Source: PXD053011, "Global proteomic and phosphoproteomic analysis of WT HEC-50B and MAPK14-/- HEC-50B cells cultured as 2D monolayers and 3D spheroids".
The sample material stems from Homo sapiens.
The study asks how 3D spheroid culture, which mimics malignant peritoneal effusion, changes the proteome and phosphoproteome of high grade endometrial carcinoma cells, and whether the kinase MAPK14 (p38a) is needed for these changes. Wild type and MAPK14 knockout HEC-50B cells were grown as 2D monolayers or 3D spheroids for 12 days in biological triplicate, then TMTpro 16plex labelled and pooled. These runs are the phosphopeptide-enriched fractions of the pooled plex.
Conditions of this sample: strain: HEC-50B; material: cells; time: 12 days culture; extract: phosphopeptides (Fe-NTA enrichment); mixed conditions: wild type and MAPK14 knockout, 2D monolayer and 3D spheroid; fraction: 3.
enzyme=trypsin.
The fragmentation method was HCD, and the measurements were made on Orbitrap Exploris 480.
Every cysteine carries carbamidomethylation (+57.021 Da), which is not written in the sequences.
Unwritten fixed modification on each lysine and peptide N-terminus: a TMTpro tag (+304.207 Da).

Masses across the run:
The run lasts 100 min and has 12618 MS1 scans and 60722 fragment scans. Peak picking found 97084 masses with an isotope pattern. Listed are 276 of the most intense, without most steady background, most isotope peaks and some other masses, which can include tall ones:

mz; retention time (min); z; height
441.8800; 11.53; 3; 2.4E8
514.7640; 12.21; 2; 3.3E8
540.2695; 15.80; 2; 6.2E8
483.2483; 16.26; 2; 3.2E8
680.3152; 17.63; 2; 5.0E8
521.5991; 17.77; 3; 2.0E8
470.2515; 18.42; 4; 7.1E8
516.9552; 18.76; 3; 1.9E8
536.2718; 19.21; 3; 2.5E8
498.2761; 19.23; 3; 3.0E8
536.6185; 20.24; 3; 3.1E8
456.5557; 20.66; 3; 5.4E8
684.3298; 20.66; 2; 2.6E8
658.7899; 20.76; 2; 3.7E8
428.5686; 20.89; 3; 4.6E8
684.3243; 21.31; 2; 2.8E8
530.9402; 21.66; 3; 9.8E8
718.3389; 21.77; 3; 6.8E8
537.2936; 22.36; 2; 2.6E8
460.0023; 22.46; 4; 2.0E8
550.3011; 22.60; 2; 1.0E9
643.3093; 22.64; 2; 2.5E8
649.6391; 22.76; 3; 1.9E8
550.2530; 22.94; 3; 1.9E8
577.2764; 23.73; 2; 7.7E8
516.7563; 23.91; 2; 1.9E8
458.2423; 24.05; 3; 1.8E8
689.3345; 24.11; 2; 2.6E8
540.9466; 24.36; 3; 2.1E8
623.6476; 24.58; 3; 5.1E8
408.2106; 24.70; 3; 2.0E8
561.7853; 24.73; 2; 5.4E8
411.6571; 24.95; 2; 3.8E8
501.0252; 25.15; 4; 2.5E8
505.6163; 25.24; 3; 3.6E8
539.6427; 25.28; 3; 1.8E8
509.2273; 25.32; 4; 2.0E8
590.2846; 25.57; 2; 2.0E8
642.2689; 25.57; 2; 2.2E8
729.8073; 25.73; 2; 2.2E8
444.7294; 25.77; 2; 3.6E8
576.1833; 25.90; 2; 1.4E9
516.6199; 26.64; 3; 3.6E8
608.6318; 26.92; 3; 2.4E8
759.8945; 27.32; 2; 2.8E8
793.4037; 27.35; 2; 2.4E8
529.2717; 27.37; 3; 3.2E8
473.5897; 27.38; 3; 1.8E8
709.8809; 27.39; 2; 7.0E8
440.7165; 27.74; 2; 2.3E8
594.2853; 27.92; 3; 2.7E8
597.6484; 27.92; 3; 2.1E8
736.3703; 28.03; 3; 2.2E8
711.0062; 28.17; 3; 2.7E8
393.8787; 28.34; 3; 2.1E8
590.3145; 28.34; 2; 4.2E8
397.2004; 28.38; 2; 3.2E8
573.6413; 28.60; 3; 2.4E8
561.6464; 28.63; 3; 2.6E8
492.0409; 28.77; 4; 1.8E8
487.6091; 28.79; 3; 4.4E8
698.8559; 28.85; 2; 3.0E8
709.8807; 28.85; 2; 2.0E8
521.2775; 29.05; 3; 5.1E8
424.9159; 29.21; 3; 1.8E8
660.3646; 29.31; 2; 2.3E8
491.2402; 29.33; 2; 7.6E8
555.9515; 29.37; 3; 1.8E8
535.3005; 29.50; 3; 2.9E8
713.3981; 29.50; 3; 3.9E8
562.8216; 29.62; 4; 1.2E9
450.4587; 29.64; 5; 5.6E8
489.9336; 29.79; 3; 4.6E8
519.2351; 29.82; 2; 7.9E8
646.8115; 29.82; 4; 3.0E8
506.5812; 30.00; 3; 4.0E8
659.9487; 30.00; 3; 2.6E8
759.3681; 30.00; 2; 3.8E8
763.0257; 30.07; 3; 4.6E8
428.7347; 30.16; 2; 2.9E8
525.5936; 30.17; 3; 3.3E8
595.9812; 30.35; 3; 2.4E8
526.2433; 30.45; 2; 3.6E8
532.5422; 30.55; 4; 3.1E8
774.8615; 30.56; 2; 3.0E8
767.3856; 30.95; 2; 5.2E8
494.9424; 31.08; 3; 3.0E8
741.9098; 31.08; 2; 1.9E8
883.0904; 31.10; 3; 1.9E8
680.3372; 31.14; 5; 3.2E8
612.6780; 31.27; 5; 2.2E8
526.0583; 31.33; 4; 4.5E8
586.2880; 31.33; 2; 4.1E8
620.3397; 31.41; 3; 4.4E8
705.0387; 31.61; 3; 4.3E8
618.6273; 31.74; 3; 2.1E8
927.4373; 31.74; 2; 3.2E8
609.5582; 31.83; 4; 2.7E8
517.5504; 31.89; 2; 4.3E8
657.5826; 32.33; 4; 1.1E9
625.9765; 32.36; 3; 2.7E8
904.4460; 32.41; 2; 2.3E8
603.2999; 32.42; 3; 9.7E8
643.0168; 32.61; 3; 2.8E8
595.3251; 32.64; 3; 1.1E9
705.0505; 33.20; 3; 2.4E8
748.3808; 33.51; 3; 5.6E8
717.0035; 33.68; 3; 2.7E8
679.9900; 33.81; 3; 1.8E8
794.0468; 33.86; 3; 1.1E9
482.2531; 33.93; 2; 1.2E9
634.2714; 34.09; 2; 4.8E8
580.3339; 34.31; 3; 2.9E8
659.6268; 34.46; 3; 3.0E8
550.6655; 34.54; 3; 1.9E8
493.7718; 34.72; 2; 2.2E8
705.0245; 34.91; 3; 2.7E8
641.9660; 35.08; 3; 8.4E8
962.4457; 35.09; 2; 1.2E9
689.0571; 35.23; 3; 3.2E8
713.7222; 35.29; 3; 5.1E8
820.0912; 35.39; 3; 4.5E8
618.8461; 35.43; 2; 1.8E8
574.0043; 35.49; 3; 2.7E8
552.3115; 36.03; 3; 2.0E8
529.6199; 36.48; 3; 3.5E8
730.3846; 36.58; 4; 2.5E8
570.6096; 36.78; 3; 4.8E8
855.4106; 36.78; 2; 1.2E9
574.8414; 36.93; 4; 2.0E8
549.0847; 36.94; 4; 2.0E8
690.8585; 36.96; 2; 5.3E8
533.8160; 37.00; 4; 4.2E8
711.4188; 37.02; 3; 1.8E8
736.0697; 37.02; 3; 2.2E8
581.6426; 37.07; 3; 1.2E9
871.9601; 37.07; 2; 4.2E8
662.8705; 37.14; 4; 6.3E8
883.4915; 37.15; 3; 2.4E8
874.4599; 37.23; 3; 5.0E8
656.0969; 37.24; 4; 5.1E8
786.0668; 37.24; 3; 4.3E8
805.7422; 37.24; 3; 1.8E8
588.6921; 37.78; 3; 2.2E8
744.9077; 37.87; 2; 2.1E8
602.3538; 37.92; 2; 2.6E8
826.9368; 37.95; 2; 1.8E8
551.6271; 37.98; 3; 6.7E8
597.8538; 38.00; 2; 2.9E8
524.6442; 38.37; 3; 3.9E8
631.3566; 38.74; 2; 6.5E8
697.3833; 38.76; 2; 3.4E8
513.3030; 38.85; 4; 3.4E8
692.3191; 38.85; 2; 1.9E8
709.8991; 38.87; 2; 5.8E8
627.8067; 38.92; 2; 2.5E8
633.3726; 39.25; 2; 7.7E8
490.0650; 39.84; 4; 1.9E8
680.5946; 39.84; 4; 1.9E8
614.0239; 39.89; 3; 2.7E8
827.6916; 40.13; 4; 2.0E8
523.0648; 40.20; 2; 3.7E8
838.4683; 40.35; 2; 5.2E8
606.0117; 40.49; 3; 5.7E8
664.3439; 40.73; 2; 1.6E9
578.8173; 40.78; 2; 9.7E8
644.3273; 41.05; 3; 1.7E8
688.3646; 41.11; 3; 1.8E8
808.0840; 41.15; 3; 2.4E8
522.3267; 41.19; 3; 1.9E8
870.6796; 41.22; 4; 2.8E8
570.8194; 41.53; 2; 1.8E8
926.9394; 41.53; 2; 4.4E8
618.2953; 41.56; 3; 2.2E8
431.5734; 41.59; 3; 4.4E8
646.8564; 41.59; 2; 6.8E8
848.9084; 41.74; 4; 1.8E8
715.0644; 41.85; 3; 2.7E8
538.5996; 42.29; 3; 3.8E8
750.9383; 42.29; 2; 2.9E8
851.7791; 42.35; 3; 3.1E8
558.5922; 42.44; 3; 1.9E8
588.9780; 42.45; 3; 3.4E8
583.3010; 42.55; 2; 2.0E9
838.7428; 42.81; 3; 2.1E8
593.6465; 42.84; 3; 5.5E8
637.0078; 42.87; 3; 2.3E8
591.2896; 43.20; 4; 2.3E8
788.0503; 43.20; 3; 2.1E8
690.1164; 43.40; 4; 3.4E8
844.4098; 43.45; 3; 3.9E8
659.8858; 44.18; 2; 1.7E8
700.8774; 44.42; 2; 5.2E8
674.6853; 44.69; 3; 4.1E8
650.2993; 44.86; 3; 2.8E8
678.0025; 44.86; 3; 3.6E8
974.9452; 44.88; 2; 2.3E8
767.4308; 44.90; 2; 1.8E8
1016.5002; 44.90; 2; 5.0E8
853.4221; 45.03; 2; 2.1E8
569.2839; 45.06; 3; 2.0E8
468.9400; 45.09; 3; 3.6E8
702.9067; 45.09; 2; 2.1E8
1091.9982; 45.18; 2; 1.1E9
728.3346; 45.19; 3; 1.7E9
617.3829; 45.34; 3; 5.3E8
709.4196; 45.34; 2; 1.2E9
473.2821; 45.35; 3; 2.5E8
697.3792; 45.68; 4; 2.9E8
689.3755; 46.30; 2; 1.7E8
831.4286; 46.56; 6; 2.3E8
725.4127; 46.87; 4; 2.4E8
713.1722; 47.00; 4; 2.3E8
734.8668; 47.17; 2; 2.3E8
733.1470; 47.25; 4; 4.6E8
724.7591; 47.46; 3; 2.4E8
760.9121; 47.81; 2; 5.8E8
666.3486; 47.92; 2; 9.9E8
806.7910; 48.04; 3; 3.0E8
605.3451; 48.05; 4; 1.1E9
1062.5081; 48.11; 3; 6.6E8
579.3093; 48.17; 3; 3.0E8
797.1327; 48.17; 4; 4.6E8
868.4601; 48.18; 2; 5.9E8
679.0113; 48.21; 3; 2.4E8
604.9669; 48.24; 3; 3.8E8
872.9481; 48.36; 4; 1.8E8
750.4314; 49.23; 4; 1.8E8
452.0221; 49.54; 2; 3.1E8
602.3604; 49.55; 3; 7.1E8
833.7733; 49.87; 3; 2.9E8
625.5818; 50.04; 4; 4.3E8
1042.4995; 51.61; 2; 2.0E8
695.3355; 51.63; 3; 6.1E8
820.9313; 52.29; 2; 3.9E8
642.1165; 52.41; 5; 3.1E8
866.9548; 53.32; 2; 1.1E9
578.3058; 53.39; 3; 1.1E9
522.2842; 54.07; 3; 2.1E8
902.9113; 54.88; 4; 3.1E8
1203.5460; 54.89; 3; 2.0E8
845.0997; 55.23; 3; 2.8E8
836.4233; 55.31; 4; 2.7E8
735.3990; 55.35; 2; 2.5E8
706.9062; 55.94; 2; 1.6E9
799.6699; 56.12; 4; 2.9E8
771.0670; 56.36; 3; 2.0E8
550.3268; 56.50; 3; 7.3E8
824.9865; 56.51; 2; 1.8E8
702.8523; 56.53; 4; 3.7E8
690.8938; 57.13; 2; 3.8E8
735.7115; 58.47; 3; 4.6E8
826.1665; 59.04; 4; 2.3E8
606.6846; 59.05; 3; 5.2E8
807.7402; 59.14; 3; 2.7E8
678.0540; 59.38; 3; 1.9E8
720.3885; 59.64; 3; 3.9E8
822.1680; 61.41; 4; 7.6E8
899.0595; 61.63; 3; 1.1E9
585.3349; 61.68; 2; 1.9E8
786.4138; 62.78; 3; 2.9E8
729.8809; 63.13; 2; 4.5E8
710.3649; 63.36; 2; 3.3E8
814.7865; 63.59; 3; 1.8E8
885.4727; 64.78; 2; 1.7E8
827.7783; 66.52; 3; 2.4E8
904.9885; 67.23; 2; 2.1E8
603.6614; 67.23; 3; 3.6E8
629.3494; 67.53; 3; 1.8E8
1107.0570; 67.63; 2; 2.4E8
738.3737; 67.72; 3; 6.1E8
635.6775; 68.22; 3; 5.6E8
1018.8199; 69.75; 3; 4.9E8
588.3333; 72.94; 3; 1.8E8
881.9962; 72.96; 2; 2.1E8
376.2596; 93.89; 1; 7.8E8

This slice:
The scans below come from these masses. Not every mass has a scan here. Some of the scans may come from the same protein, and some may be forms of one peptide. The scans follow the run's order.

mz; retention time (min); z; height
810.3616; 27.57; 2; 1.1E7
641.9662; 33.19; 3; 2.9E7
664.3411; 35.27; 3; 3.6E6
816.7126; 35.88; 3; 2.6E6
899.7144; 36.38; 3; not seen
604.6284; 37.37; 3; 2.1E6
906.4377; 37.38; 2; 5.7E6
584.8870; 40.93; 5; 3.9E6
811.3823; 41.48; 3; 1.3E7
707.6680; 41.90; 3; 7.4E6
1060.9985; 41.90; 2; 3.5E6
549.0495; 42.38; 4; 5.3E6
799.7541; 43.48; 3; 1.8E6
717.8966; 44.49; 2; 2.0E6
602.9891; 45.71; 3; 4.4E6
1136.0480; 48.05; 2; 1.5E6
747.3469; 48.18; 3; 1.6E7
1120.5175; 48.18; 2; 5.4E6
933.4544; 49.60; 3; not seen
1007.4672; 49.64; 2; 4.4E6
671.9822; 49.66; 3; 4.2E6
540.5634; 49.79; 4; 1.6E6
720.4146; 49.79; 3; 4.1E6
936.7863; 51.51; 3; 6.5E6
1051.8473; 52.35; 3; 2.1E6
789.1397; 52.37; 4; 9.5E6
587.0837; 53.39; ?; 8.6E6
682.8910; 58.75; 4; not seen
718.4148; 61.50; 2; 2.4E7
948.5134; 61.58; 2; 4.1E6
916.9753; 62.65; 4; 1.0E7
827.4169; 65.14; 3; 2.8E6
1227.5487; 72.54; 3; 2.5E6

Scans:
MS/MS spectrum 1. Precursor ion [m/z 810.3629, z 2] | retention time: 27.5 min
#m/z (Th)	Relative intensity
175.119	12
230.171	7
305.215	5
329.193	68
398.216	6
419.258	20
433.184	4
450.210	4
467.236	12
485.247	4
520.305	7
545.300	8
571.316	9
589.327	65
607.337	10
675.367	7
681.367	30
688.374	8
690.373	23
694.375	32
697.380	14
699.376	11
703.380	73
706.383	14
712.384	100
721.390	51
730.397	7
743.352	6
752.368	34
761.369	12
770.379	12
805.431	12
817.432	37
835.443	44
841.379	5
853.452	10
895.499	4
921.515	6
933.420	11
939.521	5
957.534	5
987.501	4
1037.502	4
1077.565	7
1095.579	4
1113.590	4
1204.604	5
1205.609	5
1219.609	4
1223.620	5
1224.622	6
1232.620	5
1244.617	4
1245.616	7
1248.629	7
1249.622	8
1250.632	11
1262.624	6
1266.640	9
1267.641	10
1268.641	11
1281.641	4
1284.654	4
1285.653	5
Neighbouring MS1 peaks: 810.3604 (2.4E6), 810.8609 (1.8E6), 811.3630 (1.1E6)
Peaks accounted for: {"175.119": "y1", "305.215": "tag ion", "329.193": "y3", "398.216": "y4-98", "419.258": "b1", "485.247": "y5-98", "520.305": "b2", "589.327": "b3-98", "681.367": "y7-98", "761.369": "precursor-98^2", "835.443": "y9-98", "841.379": "b5", "933.420": "y9", "939.521": "b7-98", "1037.502": "b7"}
Sequence: NTS[Phospho]PGPVSS[Phospho]PGR 0.98

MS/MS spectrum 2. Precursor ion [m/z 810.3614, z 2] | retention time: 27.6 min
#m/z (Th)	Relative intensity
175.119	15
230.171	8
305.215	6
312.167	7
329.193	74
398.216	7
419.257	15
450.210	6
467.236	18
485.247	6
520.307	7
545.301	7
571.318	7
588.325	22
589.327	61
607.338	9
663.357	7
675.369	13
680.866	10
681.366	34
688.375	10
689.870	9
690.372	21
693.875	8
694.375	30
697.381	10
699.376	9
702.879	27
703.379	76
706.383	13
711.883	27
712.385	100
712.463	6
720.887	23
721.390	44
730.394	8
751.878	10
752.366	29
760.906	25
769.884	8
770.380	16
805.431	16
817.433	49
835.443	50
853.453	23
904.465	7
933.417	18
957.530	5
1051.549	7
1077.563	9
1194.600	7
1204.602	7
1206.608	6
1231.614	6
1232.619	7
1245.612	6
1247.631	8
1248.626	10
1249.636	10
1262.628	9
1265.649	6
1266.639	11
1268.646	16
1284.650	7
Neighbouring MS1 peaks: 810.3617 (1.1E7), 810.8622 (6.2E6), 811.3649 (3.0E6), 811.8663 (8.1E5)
Same precursor as scan 1 and at about the same time. Recurring here: that scan's b1, b2, y1, y3 and y9.
Peaks accounted for: {"175.119": "y1", "305.215": "tag ion", "312.167": "y3-17", "329.193": "y3", "398.216": "y4-98", "419.257": "b1", "485.247": "y5-98", "520.307": "b2", "589.327": "b3-98", "681.366": "y7-98", "835.443": "y9-98", "933.417": "y9"}
Sequence: NTS[Phospho]PGPVSS[Phospho]PGR 0.95

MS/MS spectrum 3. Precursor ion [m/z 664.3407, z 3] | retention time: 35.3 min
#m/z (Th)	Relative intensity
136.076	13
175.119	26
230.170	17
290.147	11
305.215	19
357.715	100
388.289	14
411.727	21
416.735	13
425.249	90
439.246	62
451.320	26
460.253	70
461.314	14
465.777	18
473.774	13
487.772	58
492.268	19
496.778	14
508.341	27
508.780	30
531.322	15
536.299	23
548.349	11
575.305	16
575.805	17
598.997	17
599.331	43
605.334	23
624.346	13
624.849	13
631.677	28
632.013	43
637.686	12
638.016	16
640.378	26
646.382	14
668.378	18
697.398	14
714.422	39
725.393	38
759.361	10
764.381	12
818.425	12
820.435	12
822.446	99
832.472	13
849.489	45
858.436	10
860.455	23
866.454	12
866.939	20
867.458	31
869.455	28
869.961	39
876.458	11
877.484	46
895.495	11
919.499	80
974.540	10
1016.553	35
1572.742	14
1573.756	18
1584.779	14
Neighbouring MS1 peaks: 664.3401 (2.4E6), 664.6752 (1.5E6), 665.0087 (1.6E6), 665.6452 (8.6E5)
Peaks accounted for: {"136.076": "Y immonium", "305.215": "tag ion", "357.715": "b4-98^2", "411.727": "y5^2", "439.246": "b5-98^2", "451.320": "y1", "460.253": "y6^2", "461.314": "b1", "487.772": "b6-98^2", "508.341": "y2", "508.780": "y7^2", "531.322": "b2-17", "536.299": "b7-98^2", "548.349": "b2", "631.677": "precursor-98^3", "632.013": "precursor-98^3 isotope", "668.378": "y3", "714.422": "b4-98", "725.393": "y4", "822.446": "y5", "877.484": "b5-98", "919.499": "y6", "974.540": "b6-98", "1016.553": "y7"}
Sequence: RSPS[Phospho]YPPPGCGK 0.99

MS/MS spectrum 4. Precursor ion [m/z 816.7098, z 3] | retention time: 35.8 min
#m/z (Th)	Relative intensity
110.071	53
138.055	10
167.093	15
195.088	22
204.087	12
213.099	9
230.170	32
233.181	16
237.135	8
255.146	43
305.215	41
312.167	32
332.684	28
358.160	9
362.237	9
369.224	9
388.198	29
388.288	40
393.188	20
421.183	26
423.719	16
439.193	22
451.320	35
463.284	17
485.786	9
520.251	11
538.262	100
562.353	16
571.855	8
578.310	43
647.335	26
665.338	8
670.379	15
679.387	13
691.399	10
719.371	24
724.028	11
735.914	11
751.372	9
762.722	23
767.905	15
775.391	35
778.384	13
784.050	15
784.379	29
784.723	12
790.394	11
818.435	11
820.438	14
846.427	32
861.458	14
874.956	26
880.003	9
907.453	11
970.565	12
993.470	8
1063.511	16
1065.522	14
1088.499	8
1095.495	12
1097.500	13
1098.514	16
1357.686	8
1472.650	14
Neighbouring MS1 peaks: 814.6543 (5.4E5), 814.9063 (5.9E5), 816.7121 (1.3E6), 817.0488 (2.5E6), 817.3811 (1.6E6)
Peaks accounted for: {"110.071": "H immonium", "237.135": "y2-18", "255.146": "y2", "305.215": "tag ion", "312.167": "y3", "362.237": "b1", "421.183": "internal PEGH", "463.284": "b2", "485.786": "y6^2", "520.251": "y5-18", "538.262": "y5", "578.310": "b3", "647.335": "b4-98", "691.399": "internal EEK", "775.391": "b5-98", "784.050": "precursor-98^3", "784.379": "precursor-98^3 isotope", "820.438": "internal EEEK", "846.427": "b6-98", "970.565": "y6", "993.470": "b7-98", "1088.499": "b14-18^2", "1097.500": "b14^2", "1357.686": "y9"}
Sequence: GTDS[Phospho]QAM[Oxidation]EEEKPEGHV 0.90

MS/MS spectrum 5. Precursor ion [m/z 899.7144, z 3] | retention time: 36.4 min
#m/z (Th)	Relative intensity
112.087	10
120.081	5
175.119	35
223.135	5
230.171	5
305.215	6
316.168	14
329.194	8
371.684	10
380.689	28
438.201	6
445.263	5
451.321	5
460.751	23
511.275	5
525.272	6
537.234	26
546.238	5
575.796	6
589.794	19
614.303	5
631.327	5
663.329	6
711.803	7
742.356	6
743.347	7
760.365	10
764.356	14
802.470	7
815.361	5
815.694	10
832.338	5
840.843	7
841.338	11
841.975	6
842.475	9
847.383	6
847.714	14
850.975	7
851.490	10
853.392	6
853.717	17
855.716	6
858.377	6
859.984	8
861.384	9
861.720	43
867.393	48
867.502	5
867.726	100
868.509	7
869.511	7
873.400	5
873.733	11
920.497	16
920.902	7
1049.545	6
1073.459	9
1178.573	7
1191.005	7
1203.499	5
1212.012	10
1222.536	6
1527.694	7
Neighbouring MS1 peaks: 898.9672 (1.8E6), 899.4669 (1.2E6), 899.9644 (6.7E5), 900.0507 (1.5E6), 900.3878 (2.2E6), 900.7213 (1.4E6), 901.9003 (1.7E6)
Peaks accounted for: {"112.087": "R-17 immonium", "120.081": "F immonium", "175.119": "y1", "305.215": "tag ion", "316.168": "y5^2", "371.684": "y6-18^2", "380.689": "y6^2", "614.303": "y5-17", "631.327": "y5", "742.356": "y6-18", "743.347": "y6-17", "760.365": "y6", "920.902": "y18-98^2"}
Sequence: M[Oxidation]FCPPSGSGSANS[Phospho]QEEAHFTR 0.10 / M[Oxidation]FCPPS[Phospho]GSGSANSQEEAHFTR 0.10 / M[Oxidation]FCPPSGS[Phospho]GSANSQEEAHFTR 0.05 / M[Oxidation]FCPPSGSGS[Phospho]ANSQEEAHFTR 0.05 / another sequence or form 0.70

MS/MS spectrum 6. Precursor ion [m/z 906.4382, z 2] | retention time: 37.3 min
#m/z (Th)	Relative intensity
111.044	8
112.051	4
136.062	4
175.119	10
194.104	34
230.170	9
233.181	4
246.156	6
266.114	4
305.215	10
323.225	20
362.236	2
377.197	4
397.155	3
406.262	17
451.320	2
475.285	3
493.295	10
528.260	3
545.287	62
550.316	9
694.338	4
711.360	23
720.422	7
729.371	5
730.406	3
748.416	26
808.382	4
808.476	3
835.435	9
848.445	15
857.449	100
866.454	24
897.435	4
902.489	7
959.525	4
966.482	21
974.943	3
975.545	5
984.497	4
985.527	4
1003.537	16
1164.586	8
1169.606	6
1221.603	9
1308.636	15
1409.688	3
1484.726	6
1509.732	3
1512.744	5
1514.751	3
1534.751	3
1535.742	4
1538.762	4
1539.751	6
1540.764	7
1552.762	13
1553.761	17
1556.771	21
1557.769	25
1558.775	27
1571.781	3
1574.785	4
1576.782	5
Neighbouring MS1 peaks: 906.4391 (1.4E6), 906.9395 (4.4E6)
Peaks accounted for: {"175.119": "y1", "246.156": "y2", "305.215": "tag ion", "377.197": "y3", "406.262": "b1", "475.285": "b2-18", "493.295": "b2", "528.260": "y5-17", "545.287": "y5", "550.316": "b3", "711.360": "y7-98", "720.422": "a5", "730.406": "b5-18", "748.416": "b5", "857.449": "precursor-98^2", "897.435": "precursor-18^2", "902.489": "b7", "966.482": "y10-98", "975.545": "a8", "985.527": "b8-18", "1003.537": "b8", "1164.586": "y12-98", "1169.606": "b10-98", "1221.603": "y13-98", "1308.636": "y14-98"}
Sequence: TSGPTPGTPS[Phospho]PAMAR 0.95

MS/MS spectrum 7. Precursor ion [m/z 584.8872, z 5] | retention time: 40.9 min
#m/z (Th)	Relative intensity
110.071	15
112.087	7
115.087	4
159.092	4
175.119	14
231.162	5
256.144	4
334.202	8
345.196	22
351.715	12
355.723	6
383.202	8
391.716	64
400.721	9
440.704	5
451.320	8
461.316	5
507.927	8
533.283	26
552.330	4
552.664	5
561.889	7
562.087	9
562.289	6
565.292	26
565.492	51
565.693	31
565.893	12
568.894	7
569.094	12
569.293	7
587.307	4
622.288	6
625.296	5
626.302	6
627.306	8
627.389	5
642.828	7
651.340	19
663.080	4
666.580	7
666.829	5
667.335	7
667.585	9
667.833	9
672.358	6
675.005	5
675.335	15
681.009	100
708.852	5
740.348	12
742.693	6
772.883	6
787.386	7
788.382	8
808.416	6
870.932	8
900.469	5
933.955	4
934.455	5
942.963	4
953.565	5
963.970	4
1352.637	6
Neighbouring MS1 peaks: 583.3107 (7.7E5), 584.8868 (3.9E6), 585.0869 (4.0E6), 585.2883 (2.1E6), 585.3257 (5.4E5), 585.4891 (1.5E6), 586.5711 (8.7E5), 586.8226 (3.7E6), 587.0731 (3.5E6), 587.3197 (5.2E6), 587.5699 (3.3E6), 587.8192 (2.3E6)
Peaks accounted for: {"110.071": "H immonium", "112.087": "R-17 immonium", "159.092": "W immonium", "175.119": "y1", "231.162": "b1^2", "334.202": "b3-98^2", "345.196": "y5^2", "391.716": "b4-98^2", "440.704": "b4^2", "461.316": "b1", "533.283": "y4", "565.292": "precursor-98^5", "565.492": "precursor-98^5 isotope", "565.693": "precursor-98^5 2nd isotope", "565.893": "precursor-98^5 3rd isotope", "587.307": "y9^2", "642.828": "y10-17^2", "651.340": "y10^2", "672.358": "y5-17", "681.009": "y16^3", "708.852": "y11^2", "740.348": "internal PWGRQD", "772.883": "y12^2", "787.386": "y6-17", "870.932": "y14-17^2", "900.469": "y7-17", "963.970": "y15-17^2"}
Sequence: RHS[Phospho]DPWGRQDQQQLDRPFNR 0.99

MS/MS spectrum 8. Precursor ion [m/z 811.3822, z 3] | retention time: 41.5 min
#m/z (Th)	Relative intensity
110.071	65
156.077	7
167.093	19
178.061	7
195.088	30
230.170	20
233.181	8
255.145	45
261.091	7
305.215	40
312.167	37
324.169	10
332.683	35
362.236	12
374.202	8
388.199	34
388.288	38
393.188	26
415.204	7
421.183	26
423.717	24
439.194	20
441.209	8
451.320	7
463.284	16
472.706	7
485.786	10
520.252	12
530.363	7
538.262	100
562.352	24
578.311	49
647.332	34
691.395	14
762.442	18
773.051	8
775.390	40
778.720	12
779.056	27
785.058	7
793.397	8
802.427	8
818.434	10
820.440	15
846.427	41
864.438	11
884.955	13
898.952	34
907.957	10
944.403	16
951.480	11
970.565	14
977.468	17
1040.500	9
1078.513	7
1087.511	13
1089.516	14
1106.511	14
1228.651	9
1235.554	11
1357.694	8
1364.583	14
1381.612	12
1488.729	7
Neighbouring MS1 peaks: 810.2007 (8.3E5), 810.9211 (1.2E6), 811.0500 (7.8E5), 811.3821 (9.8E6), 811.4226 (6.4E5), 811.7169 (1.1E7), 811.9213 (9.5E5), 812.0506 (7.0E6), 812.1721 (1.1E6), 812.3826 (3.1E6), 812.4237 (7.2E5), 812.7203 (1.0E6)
Compared with scan 4, the neutral mass is about 15.98 Da lighter. Recurring here: that scan's b2, b3, y2, y3, y5, y6, y6^2 and y9.
Peaks accounted for: {"110.071": "H immonium", "167.093": "internal GH-28", "195.088": "internal GH", "255.145": "y2", "261.091": "internal ME", "305.215": "tag ion", "312.167": "y3", "362.236": "b1", "421.183": "internal PEGH", "441.209": "y4", "463.284": "b2", "485.786": "y6^2", "520.252": "y5-18", "530.363": "internal KP", "538.262": "y5", "562.352": "internal EK", "578.311": "b3", "647.332": "b4-98", "691.395": "internal EEK", "775.390": "b5-98", "778.720": "precursor-98^3", "779.056": "precursor-98^3 isotope", "820.440": "internal EEEK", "846.427": "b6-98", "898.952": "b11-98^2", "944.403": "b6", "970.565": "y6", "977.468": "b7-98", "1106.511": "b8-98", "1228.651": "y8", "1235.554": "b9-98", "1357.694": "y9", "1488.729": "y10"}
Sequence: GTDS[Phospho]QAMEEEKPEGHV 0.99

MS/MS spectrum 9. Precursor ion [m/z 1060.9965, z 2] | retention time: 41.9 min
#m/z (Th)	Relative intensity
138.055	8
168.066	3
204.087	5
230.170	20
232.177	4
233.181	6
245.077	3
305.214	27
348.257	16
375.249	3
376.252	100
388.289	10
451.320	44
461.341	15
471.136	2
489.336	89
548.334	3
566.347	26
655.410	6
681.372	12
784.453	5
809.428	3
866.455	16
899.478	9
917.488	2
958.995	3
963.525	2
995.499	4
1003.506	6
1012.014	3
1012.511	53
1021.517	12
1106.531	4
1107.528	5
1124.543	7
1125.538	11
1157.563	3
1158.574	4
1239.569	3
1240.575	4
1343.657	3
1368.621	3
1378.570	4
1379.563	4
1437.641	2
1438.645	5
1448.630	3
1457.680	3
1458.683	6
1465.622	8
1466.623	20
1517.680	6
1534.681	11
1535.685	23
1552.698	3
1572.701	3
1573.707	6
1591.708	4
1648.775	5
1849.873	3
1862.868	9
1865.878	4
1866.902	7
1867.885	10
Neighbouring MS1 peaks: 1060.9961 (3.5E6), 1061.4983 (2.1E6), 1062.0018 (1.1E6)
Peaks accounted for: {"245.077": "internal ED", "305.214": "tag ion", "348.257": "a1", "376.252": "b1", "451.320": "y1", "461.341": "a2", "489.336": "b2", "548.334": "y2-18", "566.347": "y2", "655.410": "b4-98", "681.372": "y3", "784.453": "b5-98", "809.428": "y4", "866.455": "y5", "899.478": "b6-98", "995.499": "y6", "1012.014": "precursor-98^2", "1106.531": "y7-18", "1107.528": "y7-18 isotope", "1124.543": "y7", "1157.563": "b8-98", "1158.574": "b8-98 isotope", "1239.569": "y8", "1240.575": "y8 isotope", "1368.621": "y9", "1437.641": "y10-98", "1457.680": "b11-98", "1534.681": "y11-98", "1572.701": "b12-98"}
Sequence: ALPS[Phospho]EDEEGQDDK 0.99

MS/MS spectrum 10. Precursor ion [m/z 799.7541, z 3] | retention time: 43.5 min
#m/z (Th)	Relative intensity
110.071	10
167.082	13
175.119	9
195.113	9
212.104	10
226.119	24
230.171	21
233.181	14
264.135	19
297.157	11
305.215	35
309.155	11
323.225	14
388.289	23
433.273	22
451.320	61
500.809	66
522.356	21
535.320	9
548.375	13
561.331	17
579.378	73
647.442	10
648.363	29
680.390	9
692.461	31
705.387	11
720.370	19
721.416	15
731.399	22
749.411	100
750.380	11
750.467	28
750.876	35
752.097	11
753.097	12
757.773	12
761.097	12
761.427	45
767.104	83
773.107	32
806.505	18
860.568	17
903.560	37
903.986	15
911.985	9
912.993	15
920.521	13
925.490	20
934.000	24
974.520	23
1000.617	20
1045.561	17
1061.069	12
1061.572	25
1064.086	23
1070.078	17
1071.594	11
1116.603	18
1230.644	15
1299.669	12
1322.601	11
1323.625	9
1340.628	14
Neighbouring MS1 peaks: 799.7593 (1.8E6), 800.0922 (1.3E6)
Peaks accounted for: {"195.113": "internal PP", "212.104": "internal PN", "226.119": "internal PQ", "297.157": "internal PQA", "305.215": "tag ion", "309.155": "internal PPN", "433.273": "b1", "451.320": "y1", "500.809": "y7^2", "522.356": "y2", "535.320": "y8-98^2", "561.331": "b2", "579.378": "y3", "648.363": "b3", "692.461": "y4", "721.416": "a4", "731.399": "b4-18", "749.411": "b4", "806.505": "y5", "903.560": "y6", "934.000": "y16-98^2", "974.520": "b6", "1000.617": "y7", "1045.561": "b7", "1116.603": "b8", "1230.644": "b9", "1299.669": "b10-98"}
Sequence: QQSTPQAANS[Phospho]PPNLGAK 0.99

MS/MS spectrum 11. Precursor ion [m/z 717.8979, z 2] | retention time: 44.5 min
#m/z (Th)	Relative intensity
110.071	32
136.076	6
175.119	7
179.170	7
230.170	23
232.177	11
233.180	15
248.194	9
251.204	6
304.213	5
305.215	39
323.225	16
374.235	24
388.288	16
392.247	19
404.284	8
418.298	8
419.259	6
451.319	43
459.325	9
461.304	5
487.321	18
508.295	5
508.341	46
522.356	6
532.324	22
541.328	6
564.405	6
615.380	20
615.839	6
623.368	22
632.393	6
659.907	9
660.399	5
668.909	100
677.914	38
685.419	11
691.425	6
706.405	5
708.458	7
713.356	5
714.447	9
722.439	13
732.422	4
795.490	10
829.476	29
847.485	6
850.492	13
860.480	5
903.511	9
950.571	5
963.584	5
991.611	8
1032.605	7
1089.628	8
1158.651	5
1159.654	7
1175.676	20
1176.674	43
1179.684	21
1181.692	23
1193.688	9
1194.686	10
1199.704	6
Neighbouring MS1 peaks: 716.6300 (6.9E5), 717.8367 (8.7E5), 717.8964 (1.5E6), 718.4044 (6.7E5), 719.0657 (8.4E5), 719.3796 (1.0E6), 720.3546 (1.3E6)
Peaks accounted for: {"305.215": "tag ion", "451.319": "y1", "487.321": "b2-98", "508.341": "y2", "615.380": "b3-98", "623.368": "y3", "668.909": "precursor-98^2", "713.356": "b3", "714.447": "b4-98", "722.439": "y4", "829.476": "b5-98", "850.492": "y5", "963.584": "y6"}
Sequence: S[Phospho]IQVDGK 0.99

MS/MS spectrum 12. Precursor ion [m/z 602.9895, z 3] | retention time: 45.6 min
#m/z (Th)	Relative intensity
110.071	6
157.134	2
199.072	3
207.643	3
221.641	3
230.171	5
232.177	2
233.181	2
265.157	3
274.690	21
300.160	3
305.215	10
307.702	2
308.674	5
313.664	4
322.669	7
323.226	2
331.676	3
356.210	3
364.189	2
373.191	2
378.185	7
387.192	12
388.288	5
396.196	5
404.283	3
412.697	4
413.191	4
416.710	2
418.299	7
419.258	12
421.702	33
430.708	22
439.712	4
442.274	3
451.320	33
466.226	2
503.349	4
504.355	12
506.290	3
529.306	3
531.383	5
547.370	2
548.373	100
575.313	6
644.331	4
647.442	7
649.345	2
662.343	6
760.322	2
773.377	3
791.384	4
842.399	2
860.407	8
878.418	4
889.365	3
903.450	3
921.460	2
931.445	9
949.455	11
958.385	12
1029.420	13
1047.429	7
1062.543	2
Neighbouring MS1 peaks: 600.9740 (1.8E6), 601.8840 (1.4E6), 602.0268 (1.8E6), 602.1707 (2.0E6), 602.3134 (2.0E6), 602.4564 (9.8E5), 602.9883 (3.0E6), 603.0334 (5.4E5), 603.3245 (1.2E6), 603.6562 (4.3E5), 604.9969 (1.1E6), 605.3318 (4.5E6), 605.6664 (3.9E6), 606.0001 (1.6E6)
Peaks accounted for: {"274.690": "y2^2", "305.215": "tag ion", "419.258": "b1", "451.320": "y1", "506.290": "b2", "548.373": "y2", "575.313": "b3-98", "647.442": "y3", "662.343": "b4-98", "760.322": "b4", "791.384": "b5-98", "878.418": "b6-98", "889.365": "b5", "949.455": "b7-98", "958.385": "b6-18", "1029.420": "b7-18", "1047.429": "b7", "1062.543": "b8-98"}
Sequence: NSS[Phospho]SESAIVPK 0.80 / NSSS[Phospho]ESAIVPK 0.20

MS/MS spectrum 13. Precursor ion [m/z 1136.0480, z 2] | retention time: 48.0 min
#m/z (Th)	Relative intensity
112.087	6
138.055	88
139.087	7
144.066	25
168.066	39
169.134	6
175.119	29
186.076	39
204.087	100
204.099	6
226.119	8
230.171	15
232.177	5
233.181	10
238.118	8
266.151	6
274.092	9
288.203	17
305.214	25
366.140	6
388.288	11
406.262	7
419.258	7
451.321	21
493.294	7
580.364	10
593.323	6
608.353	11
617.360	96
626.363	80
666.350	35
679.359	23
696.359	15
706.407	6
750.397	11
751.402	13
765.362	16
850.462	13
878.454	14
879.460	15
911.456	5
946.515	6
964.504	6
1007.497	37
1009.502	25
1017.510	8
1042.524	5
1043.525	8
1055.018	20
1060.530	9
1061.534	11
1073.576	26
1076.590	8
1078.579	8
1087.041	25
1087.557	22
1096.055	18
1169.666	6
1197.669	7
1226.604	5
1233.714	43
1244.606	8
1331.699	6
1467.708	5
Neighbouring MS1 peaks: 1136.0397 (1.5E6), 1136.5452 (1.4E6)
Peaks accounted for: {"112.087": "R-17 immonium", "175.119": "y1", "288.203": "y2", "305.214": "tag ion", "419.258": "b1", "593.323": "b3", "608.353": "y6-18", "626.363": "y6", "706.407": "b4", "850.462": "b6", "1043.525": "y10", "1226.604": "y12-98", "1467.708": "y15-98"}
Sequence: NSSLGSPS[Phospho]NLCGSPPGSIR 0.45 / NSSLGSPSNLCGS[Phospho]PPGSIR 0.45 / NSSLGS[Phospho]PSNLCGSPPGSIR 0.10

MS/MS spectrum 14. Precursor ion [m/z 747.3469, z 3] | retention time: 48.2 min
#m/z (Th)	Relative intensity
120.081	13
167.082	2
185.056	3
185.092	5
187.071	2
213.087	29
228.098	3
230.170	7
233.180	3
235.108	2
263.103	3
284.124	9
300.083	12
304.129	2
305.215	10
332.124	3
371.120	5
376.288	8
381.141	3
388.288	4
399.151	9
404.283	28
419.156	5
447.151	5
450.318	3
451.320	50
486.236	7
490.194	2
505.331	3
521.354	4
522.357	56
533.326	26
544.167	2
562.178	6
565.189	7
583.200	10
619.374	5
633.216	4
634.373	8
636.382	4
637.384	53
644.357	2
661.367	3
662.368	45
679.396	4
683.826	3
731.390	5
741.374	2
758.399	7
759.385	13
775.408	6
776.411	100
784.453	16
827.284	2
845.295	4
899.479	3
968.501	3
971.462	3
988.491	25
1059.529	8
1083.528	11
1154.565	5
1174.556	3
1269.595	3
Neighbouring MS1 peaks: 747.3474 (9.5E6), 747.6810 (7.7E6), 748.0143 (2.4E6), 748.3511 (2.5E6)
Peaks accounted for: {"120.081": "F immonium", "185.092": "internal PD-28", "187.071": "internal DA", "213.087": "internal PD", "235.108": "internal DF-28", "263.103": "internal DF", "284.124": "internal PDA", "305.215": "tag ion", "376.288": "a1", "399.151": "internal PDAD", "404.283": "b1", "451.320": "y1", "505.331": "a2", "522.357": "y2", "533.326": "b2", "619.374": "y3-18", "634.373": "a3", "637.384": "y3", "644.357": "b3-18", "662.368": "b3", "683.826": "y10-98^2", "758.399": "b4-18", "759.385": "b4-17", "776.411": "b4", "784.453": "y4", "899.479": "y5", "968.501": "y6-98", "971.462": "b6-17", "988.491": "b6", "1059.529": "b7", "1083.528": "y7-98", "1154.565": "y8-98", "1174.556": "b8", "1269.595": "y9-98"}
Sequence: VEENPDADS[Phospho]DFDAK 0.99

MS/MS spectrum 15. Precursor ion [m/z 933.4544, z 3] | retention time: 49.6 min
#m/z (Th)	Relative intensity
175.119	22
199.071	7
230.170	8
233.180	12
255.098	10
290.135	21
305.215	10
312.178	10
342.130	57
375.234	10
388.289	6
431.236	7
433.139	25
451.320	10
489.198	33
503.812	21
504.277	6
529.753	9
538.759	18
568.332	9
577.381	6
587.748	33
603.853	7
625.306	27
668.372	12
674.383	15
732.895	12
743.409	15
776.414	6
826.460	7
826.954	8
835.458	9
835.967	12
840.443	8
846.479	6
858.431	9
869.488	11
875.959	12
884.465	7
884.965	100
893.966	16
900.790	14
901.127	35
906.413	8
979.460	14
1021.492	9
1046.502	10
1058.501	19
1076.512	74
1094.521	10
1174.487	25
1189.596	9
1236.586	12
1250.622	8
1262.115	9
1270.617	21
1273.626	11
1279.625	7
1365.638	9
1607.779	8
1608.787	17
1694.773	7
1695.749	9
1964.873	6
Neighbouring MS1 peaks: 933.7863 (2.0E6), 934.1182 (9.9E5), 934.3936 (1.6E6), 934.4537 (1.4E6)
Peaks accounted for: {"175.119": "y1", "305.215": "tag ion", "342.130": "internal PDE", "375.234": "y3", "503.812": "b4^2", "504.277": "y4", "568.332": "b5^2", "603.853": "b6^2", "668.372": "b7^2", "674.383": "y6", "732.895": "b8^2", "743.409": "y7-98", "776.414": "b9^2", "840.443": "b10^2", "858.431": "y8-98", "900.790": "precursor-98^3", "901.127": "precursor-98^3 isotope", "1021.492": "y9-98", "1236.586": "y11-98", "1365.638": "y12-98"}
Sequence: KGPDEAEESQYDS[Phospho]GIESLR 0.99

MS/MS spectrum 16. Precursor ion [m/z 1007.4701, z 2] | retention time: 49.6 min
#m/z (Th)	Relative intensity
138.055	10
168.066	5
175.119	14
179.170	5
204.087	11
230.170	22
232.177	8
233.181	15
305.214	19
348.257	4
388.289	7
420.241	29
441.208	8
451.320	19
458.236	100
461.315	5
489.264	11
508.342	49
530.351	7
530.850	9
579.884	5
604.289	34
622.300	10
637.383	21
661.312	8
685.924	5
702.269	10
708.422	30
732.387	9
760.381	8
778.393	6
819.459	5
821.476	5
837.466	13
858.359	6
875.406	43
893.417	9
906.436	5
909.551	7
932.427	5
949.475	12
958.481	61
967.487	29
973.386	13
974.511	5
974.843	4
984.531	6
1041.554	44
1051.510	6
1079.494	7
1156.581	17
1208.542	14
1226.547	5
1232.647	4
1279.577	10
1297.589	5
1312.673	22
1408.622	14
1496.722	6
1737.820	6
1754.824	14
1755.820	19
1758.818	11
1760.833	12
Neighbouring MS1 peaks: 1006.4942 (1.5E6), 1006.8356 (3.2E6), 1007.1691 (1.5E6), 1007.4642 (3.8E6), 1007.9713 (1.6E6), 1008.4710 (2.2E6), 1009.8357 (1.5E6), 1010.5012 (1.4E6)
Peaks accounted for: {"305.214": "tag ion", "420.241": "b1", "451.320": "y1", "489.264": "b2-98", "508.342": "y2", "604.289": "b3-98", "637.383": "y3", "661.312": "b4-98", "702.269": "b3", "708.422": "y4", "760.381": "b5-98", "819.459": "y5-18", "837.466": "y5", "858.359": "b5", "875.406": "b6-98", "932.427": "b7-98", "958.481": "precursor-98^2", "973.386": "b6", "984.531": "y6", "1041.554": "y7", "1079.494": "b8-98", "1156.581": "y8", "1208.542": "b9-98", "1279.577": "b10-98", "1312.673": "y10", "1408.622": "b11-98", "1496.722": "y12-98"}
Sequence: DS[Phospho]DGVDGFEAEGK 0.99

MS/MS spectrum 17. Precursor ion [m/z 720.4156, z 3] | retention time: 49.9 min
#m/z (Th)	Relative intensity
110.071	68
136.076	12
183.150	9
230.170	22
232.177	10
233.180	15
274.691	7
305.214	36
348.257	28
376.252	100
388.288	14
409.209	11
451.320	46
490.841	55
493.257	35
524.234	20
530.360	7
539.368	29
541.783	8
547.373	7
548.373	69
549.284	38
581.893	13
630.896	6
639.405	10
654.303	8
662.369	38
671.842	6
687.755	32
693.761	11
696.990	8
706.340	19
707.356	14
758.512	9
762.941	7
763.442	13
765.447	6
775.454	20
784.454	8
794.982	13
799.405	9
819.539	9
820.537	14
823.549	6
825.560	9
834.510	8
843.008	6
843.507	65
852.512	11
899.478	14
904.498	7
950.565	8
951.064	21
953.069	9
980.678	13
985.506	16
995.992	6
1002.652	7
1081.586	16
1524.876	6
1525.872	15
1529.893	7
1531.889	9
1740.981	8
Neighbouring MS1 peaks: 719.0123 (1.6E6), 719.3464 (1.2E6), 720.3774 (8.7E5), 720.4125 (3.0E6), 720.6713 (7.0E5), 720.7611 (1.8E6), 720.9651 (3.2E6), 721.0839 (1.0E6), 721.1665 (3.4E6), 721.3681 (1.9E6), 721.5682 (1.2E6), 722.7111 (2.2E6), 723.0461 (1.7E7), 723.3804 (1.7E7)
Peaks accounted for: {"305.214": "tag ion", "348.257": "a1", "376.252": "b1", "409.209": "internal PPVD", "451.320": "y1", "490.841": "y3^2", "524.234": "internal PPVDD", "581.893": "y5-98^2", "639.405": "y6-98^2", "687.755": "precursor-98^3", "784.454": "b5", "794.982": "y9-98^2", "843.507": "y10-98^2", "899.478": "b6", "980.678": "y3", "1081.586": "b8-98"}
Sequence: APPVDDLS[Phospho]PKK 0.95

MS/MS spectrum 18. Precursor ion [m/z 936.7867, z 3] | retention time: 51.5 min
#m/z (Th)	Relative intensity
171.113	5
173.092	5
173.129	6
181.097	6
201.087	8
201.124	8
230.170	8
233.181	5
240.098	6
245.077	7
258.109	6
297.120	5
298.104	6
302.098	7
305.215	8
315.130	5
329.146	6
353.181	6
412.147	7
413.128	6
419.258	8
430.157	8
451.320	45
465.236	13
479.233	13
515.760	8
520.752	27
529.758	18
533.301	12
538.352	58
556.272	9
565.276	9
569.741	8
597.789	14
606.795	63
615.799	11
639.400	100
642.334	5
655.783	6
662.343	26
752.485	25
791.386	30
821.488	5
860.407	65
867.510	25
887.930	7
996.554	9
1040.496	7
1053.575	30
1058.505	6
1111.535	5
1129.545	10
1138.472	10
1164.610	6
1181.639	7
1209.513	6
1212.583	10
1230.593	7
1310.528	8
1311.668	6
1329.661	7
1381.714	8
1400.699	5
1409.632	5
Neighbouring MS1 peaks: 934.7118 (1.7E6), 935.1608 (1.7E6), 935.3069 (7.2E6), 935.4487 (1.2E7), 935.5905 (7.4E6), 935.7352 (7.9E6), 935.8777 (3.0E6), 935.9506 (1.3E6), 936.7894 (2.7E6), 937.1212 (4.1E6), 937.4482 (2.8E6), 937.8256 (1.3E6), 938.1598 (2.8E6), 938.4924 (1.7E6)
Peaks accounted for: {"171.113": "internal VA", "173.092": "internal TA", "173.129": "internal TV-28", "201.087": "internal AE", "201.124": "internal TV", "240.098": "internal EQ-18", "245.077": "internal ED", "258.109": "internal EQ", "297.120": "internal EQG-18", "302.098": "internal GED", "305.215": "tag ion", "315.130": "internal EQG", "329.146": "internal AEQ", "419.258": "b1", "430.157": "internal QGED", "451.320": "y1", "533.301": "b2", "538.352": "y2", "639.400": "y3", "662.343": "b3", "752.485": "y4", "791.386": "b4", "860.407": "b5-98", "867.510": "y5", "996.554": "y6", "1053.575": "y7", "1058.505": "b7-98", "1129.545": "b8-98", "1138.472": "b7-18", "1164.610": "y8-17", "1181.639": "y8", "1209.513": "b8-18", "1230.593": "b9-98", "1329.661": "b10-98", "1381.714": "y10", "1400.699": "b11-98", "1409.632": "b10-18"}
Sequence: NNEES[Phospho]PTATVAEQGEDITSK 0.99

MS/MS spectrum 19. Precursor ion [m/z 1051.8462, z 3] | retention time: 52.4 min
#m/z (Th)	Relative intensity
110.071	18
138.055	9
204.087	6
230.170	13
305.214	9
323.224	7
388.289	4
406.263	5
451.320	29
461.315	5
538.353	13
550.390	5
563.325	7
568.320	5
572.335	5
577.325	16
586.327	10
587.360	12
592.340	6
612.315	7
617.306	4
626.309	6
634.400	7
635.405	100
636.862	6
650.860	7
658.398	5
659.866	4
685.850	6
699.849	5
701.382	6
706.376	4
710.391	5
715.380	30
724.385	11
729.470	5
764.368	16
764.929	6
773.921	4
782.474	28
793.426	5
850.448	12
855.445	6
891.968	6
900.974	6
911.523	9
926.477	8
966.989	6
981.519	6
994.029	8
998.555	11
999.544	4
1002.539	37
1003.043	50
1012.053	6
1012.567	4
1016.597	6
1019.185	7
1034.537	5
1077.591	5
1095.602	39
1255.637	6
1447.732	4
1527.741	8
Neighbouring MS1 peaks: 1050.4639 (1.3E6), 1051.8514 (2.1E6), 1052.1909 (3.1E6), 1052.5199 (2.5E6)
Peaks accounted for: {"110.071": "H immonium", "305.214": "tag ion", "451.320": "y1", "461.315": "b1", "538.353": "y2", "577.325": "b9-98^2", "587.360": "b3-98", "617.306": "b9-18^2", "626.309": "b9^2", "635.405": "y3", "650.860": "b10-98^2", "658.398": "b4-98", "699.849": "b10^2", "715.380": "b11-98^2", "764.368": "b11^2", "782.474": "y4", "793.426": "b13-98^2", "850.448": "b14-98^2", "855.445": "b5", "900.974": "b15-98^2", "911.523": "y5", "926.477": "b6", "981.519": "y6-17", "998.555": "y6", "1019.185": "precursor-98^3", "1077.591": "y7-18", "1095.602": "y7", "1255.637": "y8", "1527.741": "b11"}
Sequence: RGS[Phospho]AVATSHFEVGNTCPSEFPSK 0.95

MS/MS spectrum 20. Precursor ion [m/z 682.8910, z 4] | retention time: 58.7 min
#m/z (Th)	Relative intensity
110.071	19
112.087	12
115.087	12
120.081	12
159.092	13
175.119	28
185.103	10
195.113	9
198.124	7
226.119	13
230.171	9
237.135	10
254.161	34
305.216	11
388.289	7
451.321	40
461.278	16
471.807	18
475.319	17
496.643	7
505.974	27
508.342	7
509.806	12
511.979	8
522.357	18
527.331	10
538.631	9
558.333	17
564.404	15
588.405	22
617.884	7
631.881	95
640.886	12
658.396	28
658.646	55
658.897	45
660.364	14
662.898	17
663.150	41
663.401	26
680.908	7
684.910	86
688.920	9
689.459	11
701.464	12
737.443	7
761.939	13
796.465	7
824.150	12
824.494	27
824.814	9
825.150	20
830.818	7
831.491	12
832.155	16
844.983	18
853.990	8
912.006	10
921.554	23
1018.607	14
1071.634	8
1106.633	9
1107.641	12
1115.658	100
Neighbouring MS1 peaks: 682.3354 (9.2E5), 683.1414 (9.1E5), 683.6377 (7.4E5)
Peaks accounted for: {"112.087": "R-17 immonium", "175.119": "y1", "195.113": "internal PP", "254.161": "internal PR", "305.216": "tag ion", "461.278": "y9^2", "471.807": "b6^2", "475.319": "b2", "509.806": "y10^2", "527.331": "y5", "538.631": "b12^3", "558.333": "y11^2", "588.405": "b3", "631.881": "b10-98^2", "658.396": "precursor-98^4", "658.646": "precursor-98^4 isotope", "658.897": "precursor-98^4 2nd isotope", "684.910": "y13^2", "689.459": "b4", "796.465": "y16-98^2", "824.494": "y8", "844.983": "y17-98^2", "921.554": "y9", "1018.607": "y10", "1115.658": "y11"}
Sequence: GLLTPRPPGS[Phospho]PRPPPPVTPAALR 0.99

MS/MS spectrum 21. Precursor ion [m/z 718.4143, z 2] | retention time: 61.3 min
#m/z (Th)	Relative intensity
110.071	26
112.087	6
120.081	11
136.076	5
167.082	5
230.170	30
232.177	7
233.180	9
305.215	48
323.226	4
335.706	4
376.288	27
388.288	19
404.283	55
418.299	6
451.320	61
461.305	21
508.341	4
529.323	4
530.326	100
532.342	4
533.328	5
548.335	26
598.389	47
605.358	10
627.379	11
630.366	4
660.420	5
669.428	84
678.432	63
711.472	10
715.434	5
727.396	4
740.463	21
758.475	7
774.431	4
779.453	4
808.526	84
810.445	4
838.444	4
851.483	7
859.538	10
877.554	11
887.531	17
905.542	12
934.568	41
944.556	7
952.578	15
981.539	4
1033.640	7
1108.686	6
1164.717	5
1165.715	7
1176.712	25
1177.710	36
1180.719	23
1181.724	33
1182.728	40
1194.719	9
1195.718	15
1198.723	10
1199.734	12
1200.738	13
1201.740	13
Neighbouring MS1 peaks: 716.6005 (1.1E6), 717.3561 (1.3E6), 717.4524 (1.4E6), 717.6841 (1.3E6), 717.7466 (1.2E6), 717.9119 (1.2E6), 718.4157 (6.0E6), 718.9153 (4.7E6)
Peaks accounted for: {"120.081": "F immonium", "305.215": "tag ion", "376.288": "a1", "404.283": "b1", "451.320": "y1", "461.305": "b2", "530.326": "b3-98", "598.389": "y2", "627.379": "b4-98", "669.428": "precursor-98^2", "711.472": "y3", "740.463": "b5-98", "808.526": "y4", "810.445": "a5", "838.444": "b5", "877.554": "y5-98", "887.531": "b6-98", "934.568": "y6-98"}
Sequence: VGS[Phospho]PLFK 0.99

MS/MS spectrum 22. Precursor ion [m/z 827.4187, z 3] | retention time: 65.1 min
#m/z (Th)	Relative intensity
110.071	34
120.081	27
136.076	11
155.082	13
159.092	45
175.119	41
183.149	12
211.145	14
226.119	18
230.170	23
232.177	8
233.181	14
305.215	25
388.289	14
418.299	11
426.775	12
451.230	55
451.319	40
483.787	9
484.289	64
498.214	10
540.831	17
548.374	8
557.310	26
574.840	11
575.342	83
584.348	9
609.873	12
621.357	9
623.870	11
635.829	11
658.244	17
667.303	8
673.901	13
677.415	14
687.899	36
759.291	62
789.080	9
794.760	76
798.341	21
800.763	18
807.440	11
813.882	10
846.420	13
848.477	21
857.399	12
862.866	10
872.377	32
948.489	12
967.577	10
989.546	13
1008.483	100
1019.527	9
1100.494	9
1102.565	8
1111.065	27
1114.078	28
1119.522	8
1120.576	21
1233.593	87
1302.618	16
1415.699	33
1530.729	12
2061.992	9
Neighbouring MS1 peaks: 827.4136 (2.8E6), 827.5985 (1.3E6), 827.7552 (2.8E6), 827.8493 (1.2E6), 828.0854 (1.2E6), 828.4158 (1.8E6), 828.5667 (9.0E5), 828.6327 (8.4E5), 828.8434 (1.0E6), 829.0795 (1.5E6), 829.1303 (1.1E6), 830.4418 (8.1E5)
Peaks accounted for: {"120.081": "F immonium", "175.119": "y1", "183.149": "internal PL-28", "211.145": "internal PL", "226.119": "y3^2", "305.215": "tag ion", "426.775": "b2^2", "451.230": "y3", "484.289": "b3^2", "540.831": "b4^2", "575.342": "b5-98^2", "623.870": "b6-98^2", "667.303": "y5", "687.899": "b7-98^2", "794.760": "precursor-98^3", "798.341": "y6", "872.377": "y14^2", "967.577": "b3", "1008.483": "y8", "1119.522": "y9-17", "1233.593": "y10", "1302.618": "y11-98", "1415.699": "y12-98", "1530.729": "y13-98"}
Sequence: KDDLS[Phospho]PQPLMTDFER 0.99

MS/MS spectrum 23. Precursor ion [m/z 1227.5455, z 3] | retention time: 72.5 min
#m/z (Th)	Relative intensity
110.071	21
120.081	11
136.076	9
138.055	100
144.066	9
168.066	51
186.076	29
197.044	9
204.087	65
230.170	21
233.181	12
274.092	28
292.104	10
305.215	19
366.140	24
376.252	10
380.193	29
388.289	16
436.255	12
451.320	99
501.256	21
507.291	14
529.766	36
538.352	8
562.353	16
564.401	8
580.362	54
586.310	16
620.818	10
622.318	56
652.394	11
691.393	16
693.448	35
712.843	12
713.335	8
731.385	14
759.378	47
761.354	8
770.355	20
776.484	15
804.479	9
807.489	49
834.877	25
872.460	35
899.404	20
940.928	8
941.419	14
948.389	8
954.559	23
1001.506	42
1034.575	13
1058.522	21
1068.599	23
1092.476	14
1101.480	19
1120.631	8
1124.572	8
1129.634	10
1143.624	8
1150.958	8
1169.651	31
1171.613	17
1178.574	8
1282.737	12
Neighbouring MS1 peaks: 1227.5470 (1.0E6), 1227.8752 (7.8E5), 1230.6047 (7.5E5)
Peaks accounted for: {"110.071": "H immonium", "120.081": "F immonium", "305.215": "tag ion", "380.193": "b4^2", "436.255": "b1", "451.320": "y1", "501.256": "b6^2", "507.291": "b2", "529.766": "b7^2", "562.353": "y2-18", "580.362": "y2", "586.310": "b8^2", "620.818": "b9-98^2", "622.318": "b3", "693.448": "y3", "731.385": "a4", "759.378": "b4", "807.489": "y4", "872.460": "b5", "948.389": "b14-98^2", "954.559": "y5", "1001.506": "b6", "1058.522": "b7", "1068.599": "y6", "1169.651": "y7", "1171.613": "b8", "1282.737": "y8"}
Sequence: MADHLEGLS[Phospho]S[Phospho]DDEETSTDITNFNLEK via the M+1 peak 0.65 / MADHLEGLS[Phospho]SDDEETS[Phospho]TDITNFNLEK via the M+1 peak 0.10 / MADHLEGLS[Phospho]SDDEET[Phospho]STDITNFNLEK via the M+1 peak 0.05 / MADHLEGLS[Phospho]SDDEETST[Phospho]DITNFNLEK via the M+1 peak 0.05

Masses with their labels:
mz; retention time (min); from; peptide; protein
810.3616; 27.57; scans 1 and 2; NTS[Phospho]PGPVSS[Phospho]PGR; PRR36
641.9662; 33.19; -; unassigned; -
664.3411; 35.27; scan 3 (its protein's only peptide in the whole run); RSPS[Phospho]YPPPGCGK; PARP8 (rests on one peptide)
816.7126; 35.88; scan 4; GTDS[Phospho]QAM[Oxidation]EEEKPEGHV; FKBP5
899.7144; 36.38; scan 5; M[Oxidation]FCPPSGSGSANS[Phospho]QEEAHFTR (only a guess); VPS13D, if the peptide is right
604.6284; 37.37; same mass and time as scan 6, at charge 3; TSGPTPGTPS[Phospho]PAMAR; PRR36
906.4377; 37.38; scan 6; TSGPTPGTPS[Phospho]PAMAR; PRR36
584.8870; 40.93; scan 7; RHS[Phospho]DPWGRQDQQQLDRPFNR; PHF3
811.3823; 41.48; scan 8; GTDS[Phospho]QAMEEEKPEGHV; FKBP5
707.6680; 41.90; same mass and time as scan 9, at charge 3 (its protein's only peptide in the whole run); ALPS[Phospho]EDEEGQDDK; SYNE1 (rests on one peptide)
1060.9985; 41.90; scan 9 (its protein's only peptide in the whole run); ALPS[Phospho]EDEEGQDDK; SYNE1 (rests on one peptide)
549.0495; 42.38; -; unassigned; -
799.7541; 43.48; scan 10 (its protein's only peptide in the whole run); QQSTPQAANS[Phospho]PPNLGAK; KDM3A (rests on one peptide)
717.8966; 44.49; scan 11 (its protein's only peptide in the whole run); S[Phospho]IQVDGK; RAB11B (or a close relative) (rests on one peptide)
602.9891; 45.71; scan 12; NSS[Phospho]SESAIVPK (site uncertain); VPS13D
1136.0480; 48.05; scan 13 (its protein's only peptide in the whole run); NSSLGSPS[Phospho]NLCGSPPGSIR (site uncertain); UNK (rests on one peptide)
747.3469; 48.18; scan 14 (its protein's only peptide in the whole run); VEENPDADS[Phospho]DFDAK; NSRP1 (rests on one peptide)
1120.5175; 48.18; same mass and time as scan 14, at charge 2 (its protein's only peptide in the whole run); VEENPDADS[Phospho]DFDAK; NSRP1 (rests on one peptide)
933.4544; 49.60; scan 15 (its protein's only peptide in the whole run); KGPDEAEESQYDS[Phospho]GIESLR; NFKBIE (rests on one peptide)
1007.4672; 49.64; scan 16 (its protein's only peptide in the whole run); DS[Phospho]DGVDGFEAEGK; ZFR (rests on one peptide)
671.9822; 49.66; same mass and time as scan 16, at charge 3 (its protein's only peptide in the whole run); DS[Phospho]DGVDGFEAEGK; ZFR (rests on one peptide)
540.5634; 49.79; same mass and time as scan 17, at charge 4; APPVDDLS[Phospho]PKK; PHF3
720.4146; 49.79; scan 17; APPVDDLS[Phospho]PKK; PHF3
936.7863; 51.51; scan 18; NNEES[Phospho]PTATVAEQGEDITSK; FKBP5
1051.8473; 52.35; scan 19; RGS[Phospho]AVATSHFEVGNTCPSEFPSK; PHF3
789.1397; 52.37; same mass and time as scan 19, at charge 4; RGS[Phospho]AVATSHFEVGNTCPSEFPSK; PHF3
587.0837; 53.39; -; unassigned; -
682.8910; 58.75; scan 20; GLLTPRPPGS[Phospho]PRPPPPVTPAALR; PRR36
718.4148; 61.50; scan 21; VGS[Phospho]PLFK; PHF3
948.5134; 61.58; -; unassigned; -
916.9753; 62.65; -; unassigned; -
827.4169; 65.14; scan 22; KDDLS[Phospho]PQPLMTDFER; VPS13D
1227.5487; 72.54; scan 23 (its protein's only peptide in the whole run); MADHLEGLS[Phospho]S[Phospho]DDEETSTDITNFNLEK via the M+1 peak (site uncertain); PAXBP1 (rests on one peptide)

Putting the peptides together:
- Scans 1, 2, 6 and 20: 3 peptides of Proline-rich protein 36 (PRR36, Q9H6K5). These scans cover residues 23-45, 108-119 and 164-178 of its 1346 residues.
- Scans 4, 8 and 18: 2 peptides of Peptidyl-prolyl cis-trans isomerase FKBP5 (FKBP5, Q13451). These scans cover residues 9-28 and 442-457 of its 457 residues.
- Scans 7, 17, 19 and 21: 4 peptides of PHD finger protein 3 (PHF3, Q92576). These scans cover residues 281-287, 1126-1136, 1756-1778 and 1896-1915 of its 2039 residues.
- Scans 12 and 22: 2 peptides of Intermembrane lipid transfer protein VPS13D (VPS13D, Q5THJ4). These scans cover residues 1134-1148 and 2433-2443 of its 4388 residues. Scan 5 may belong here too.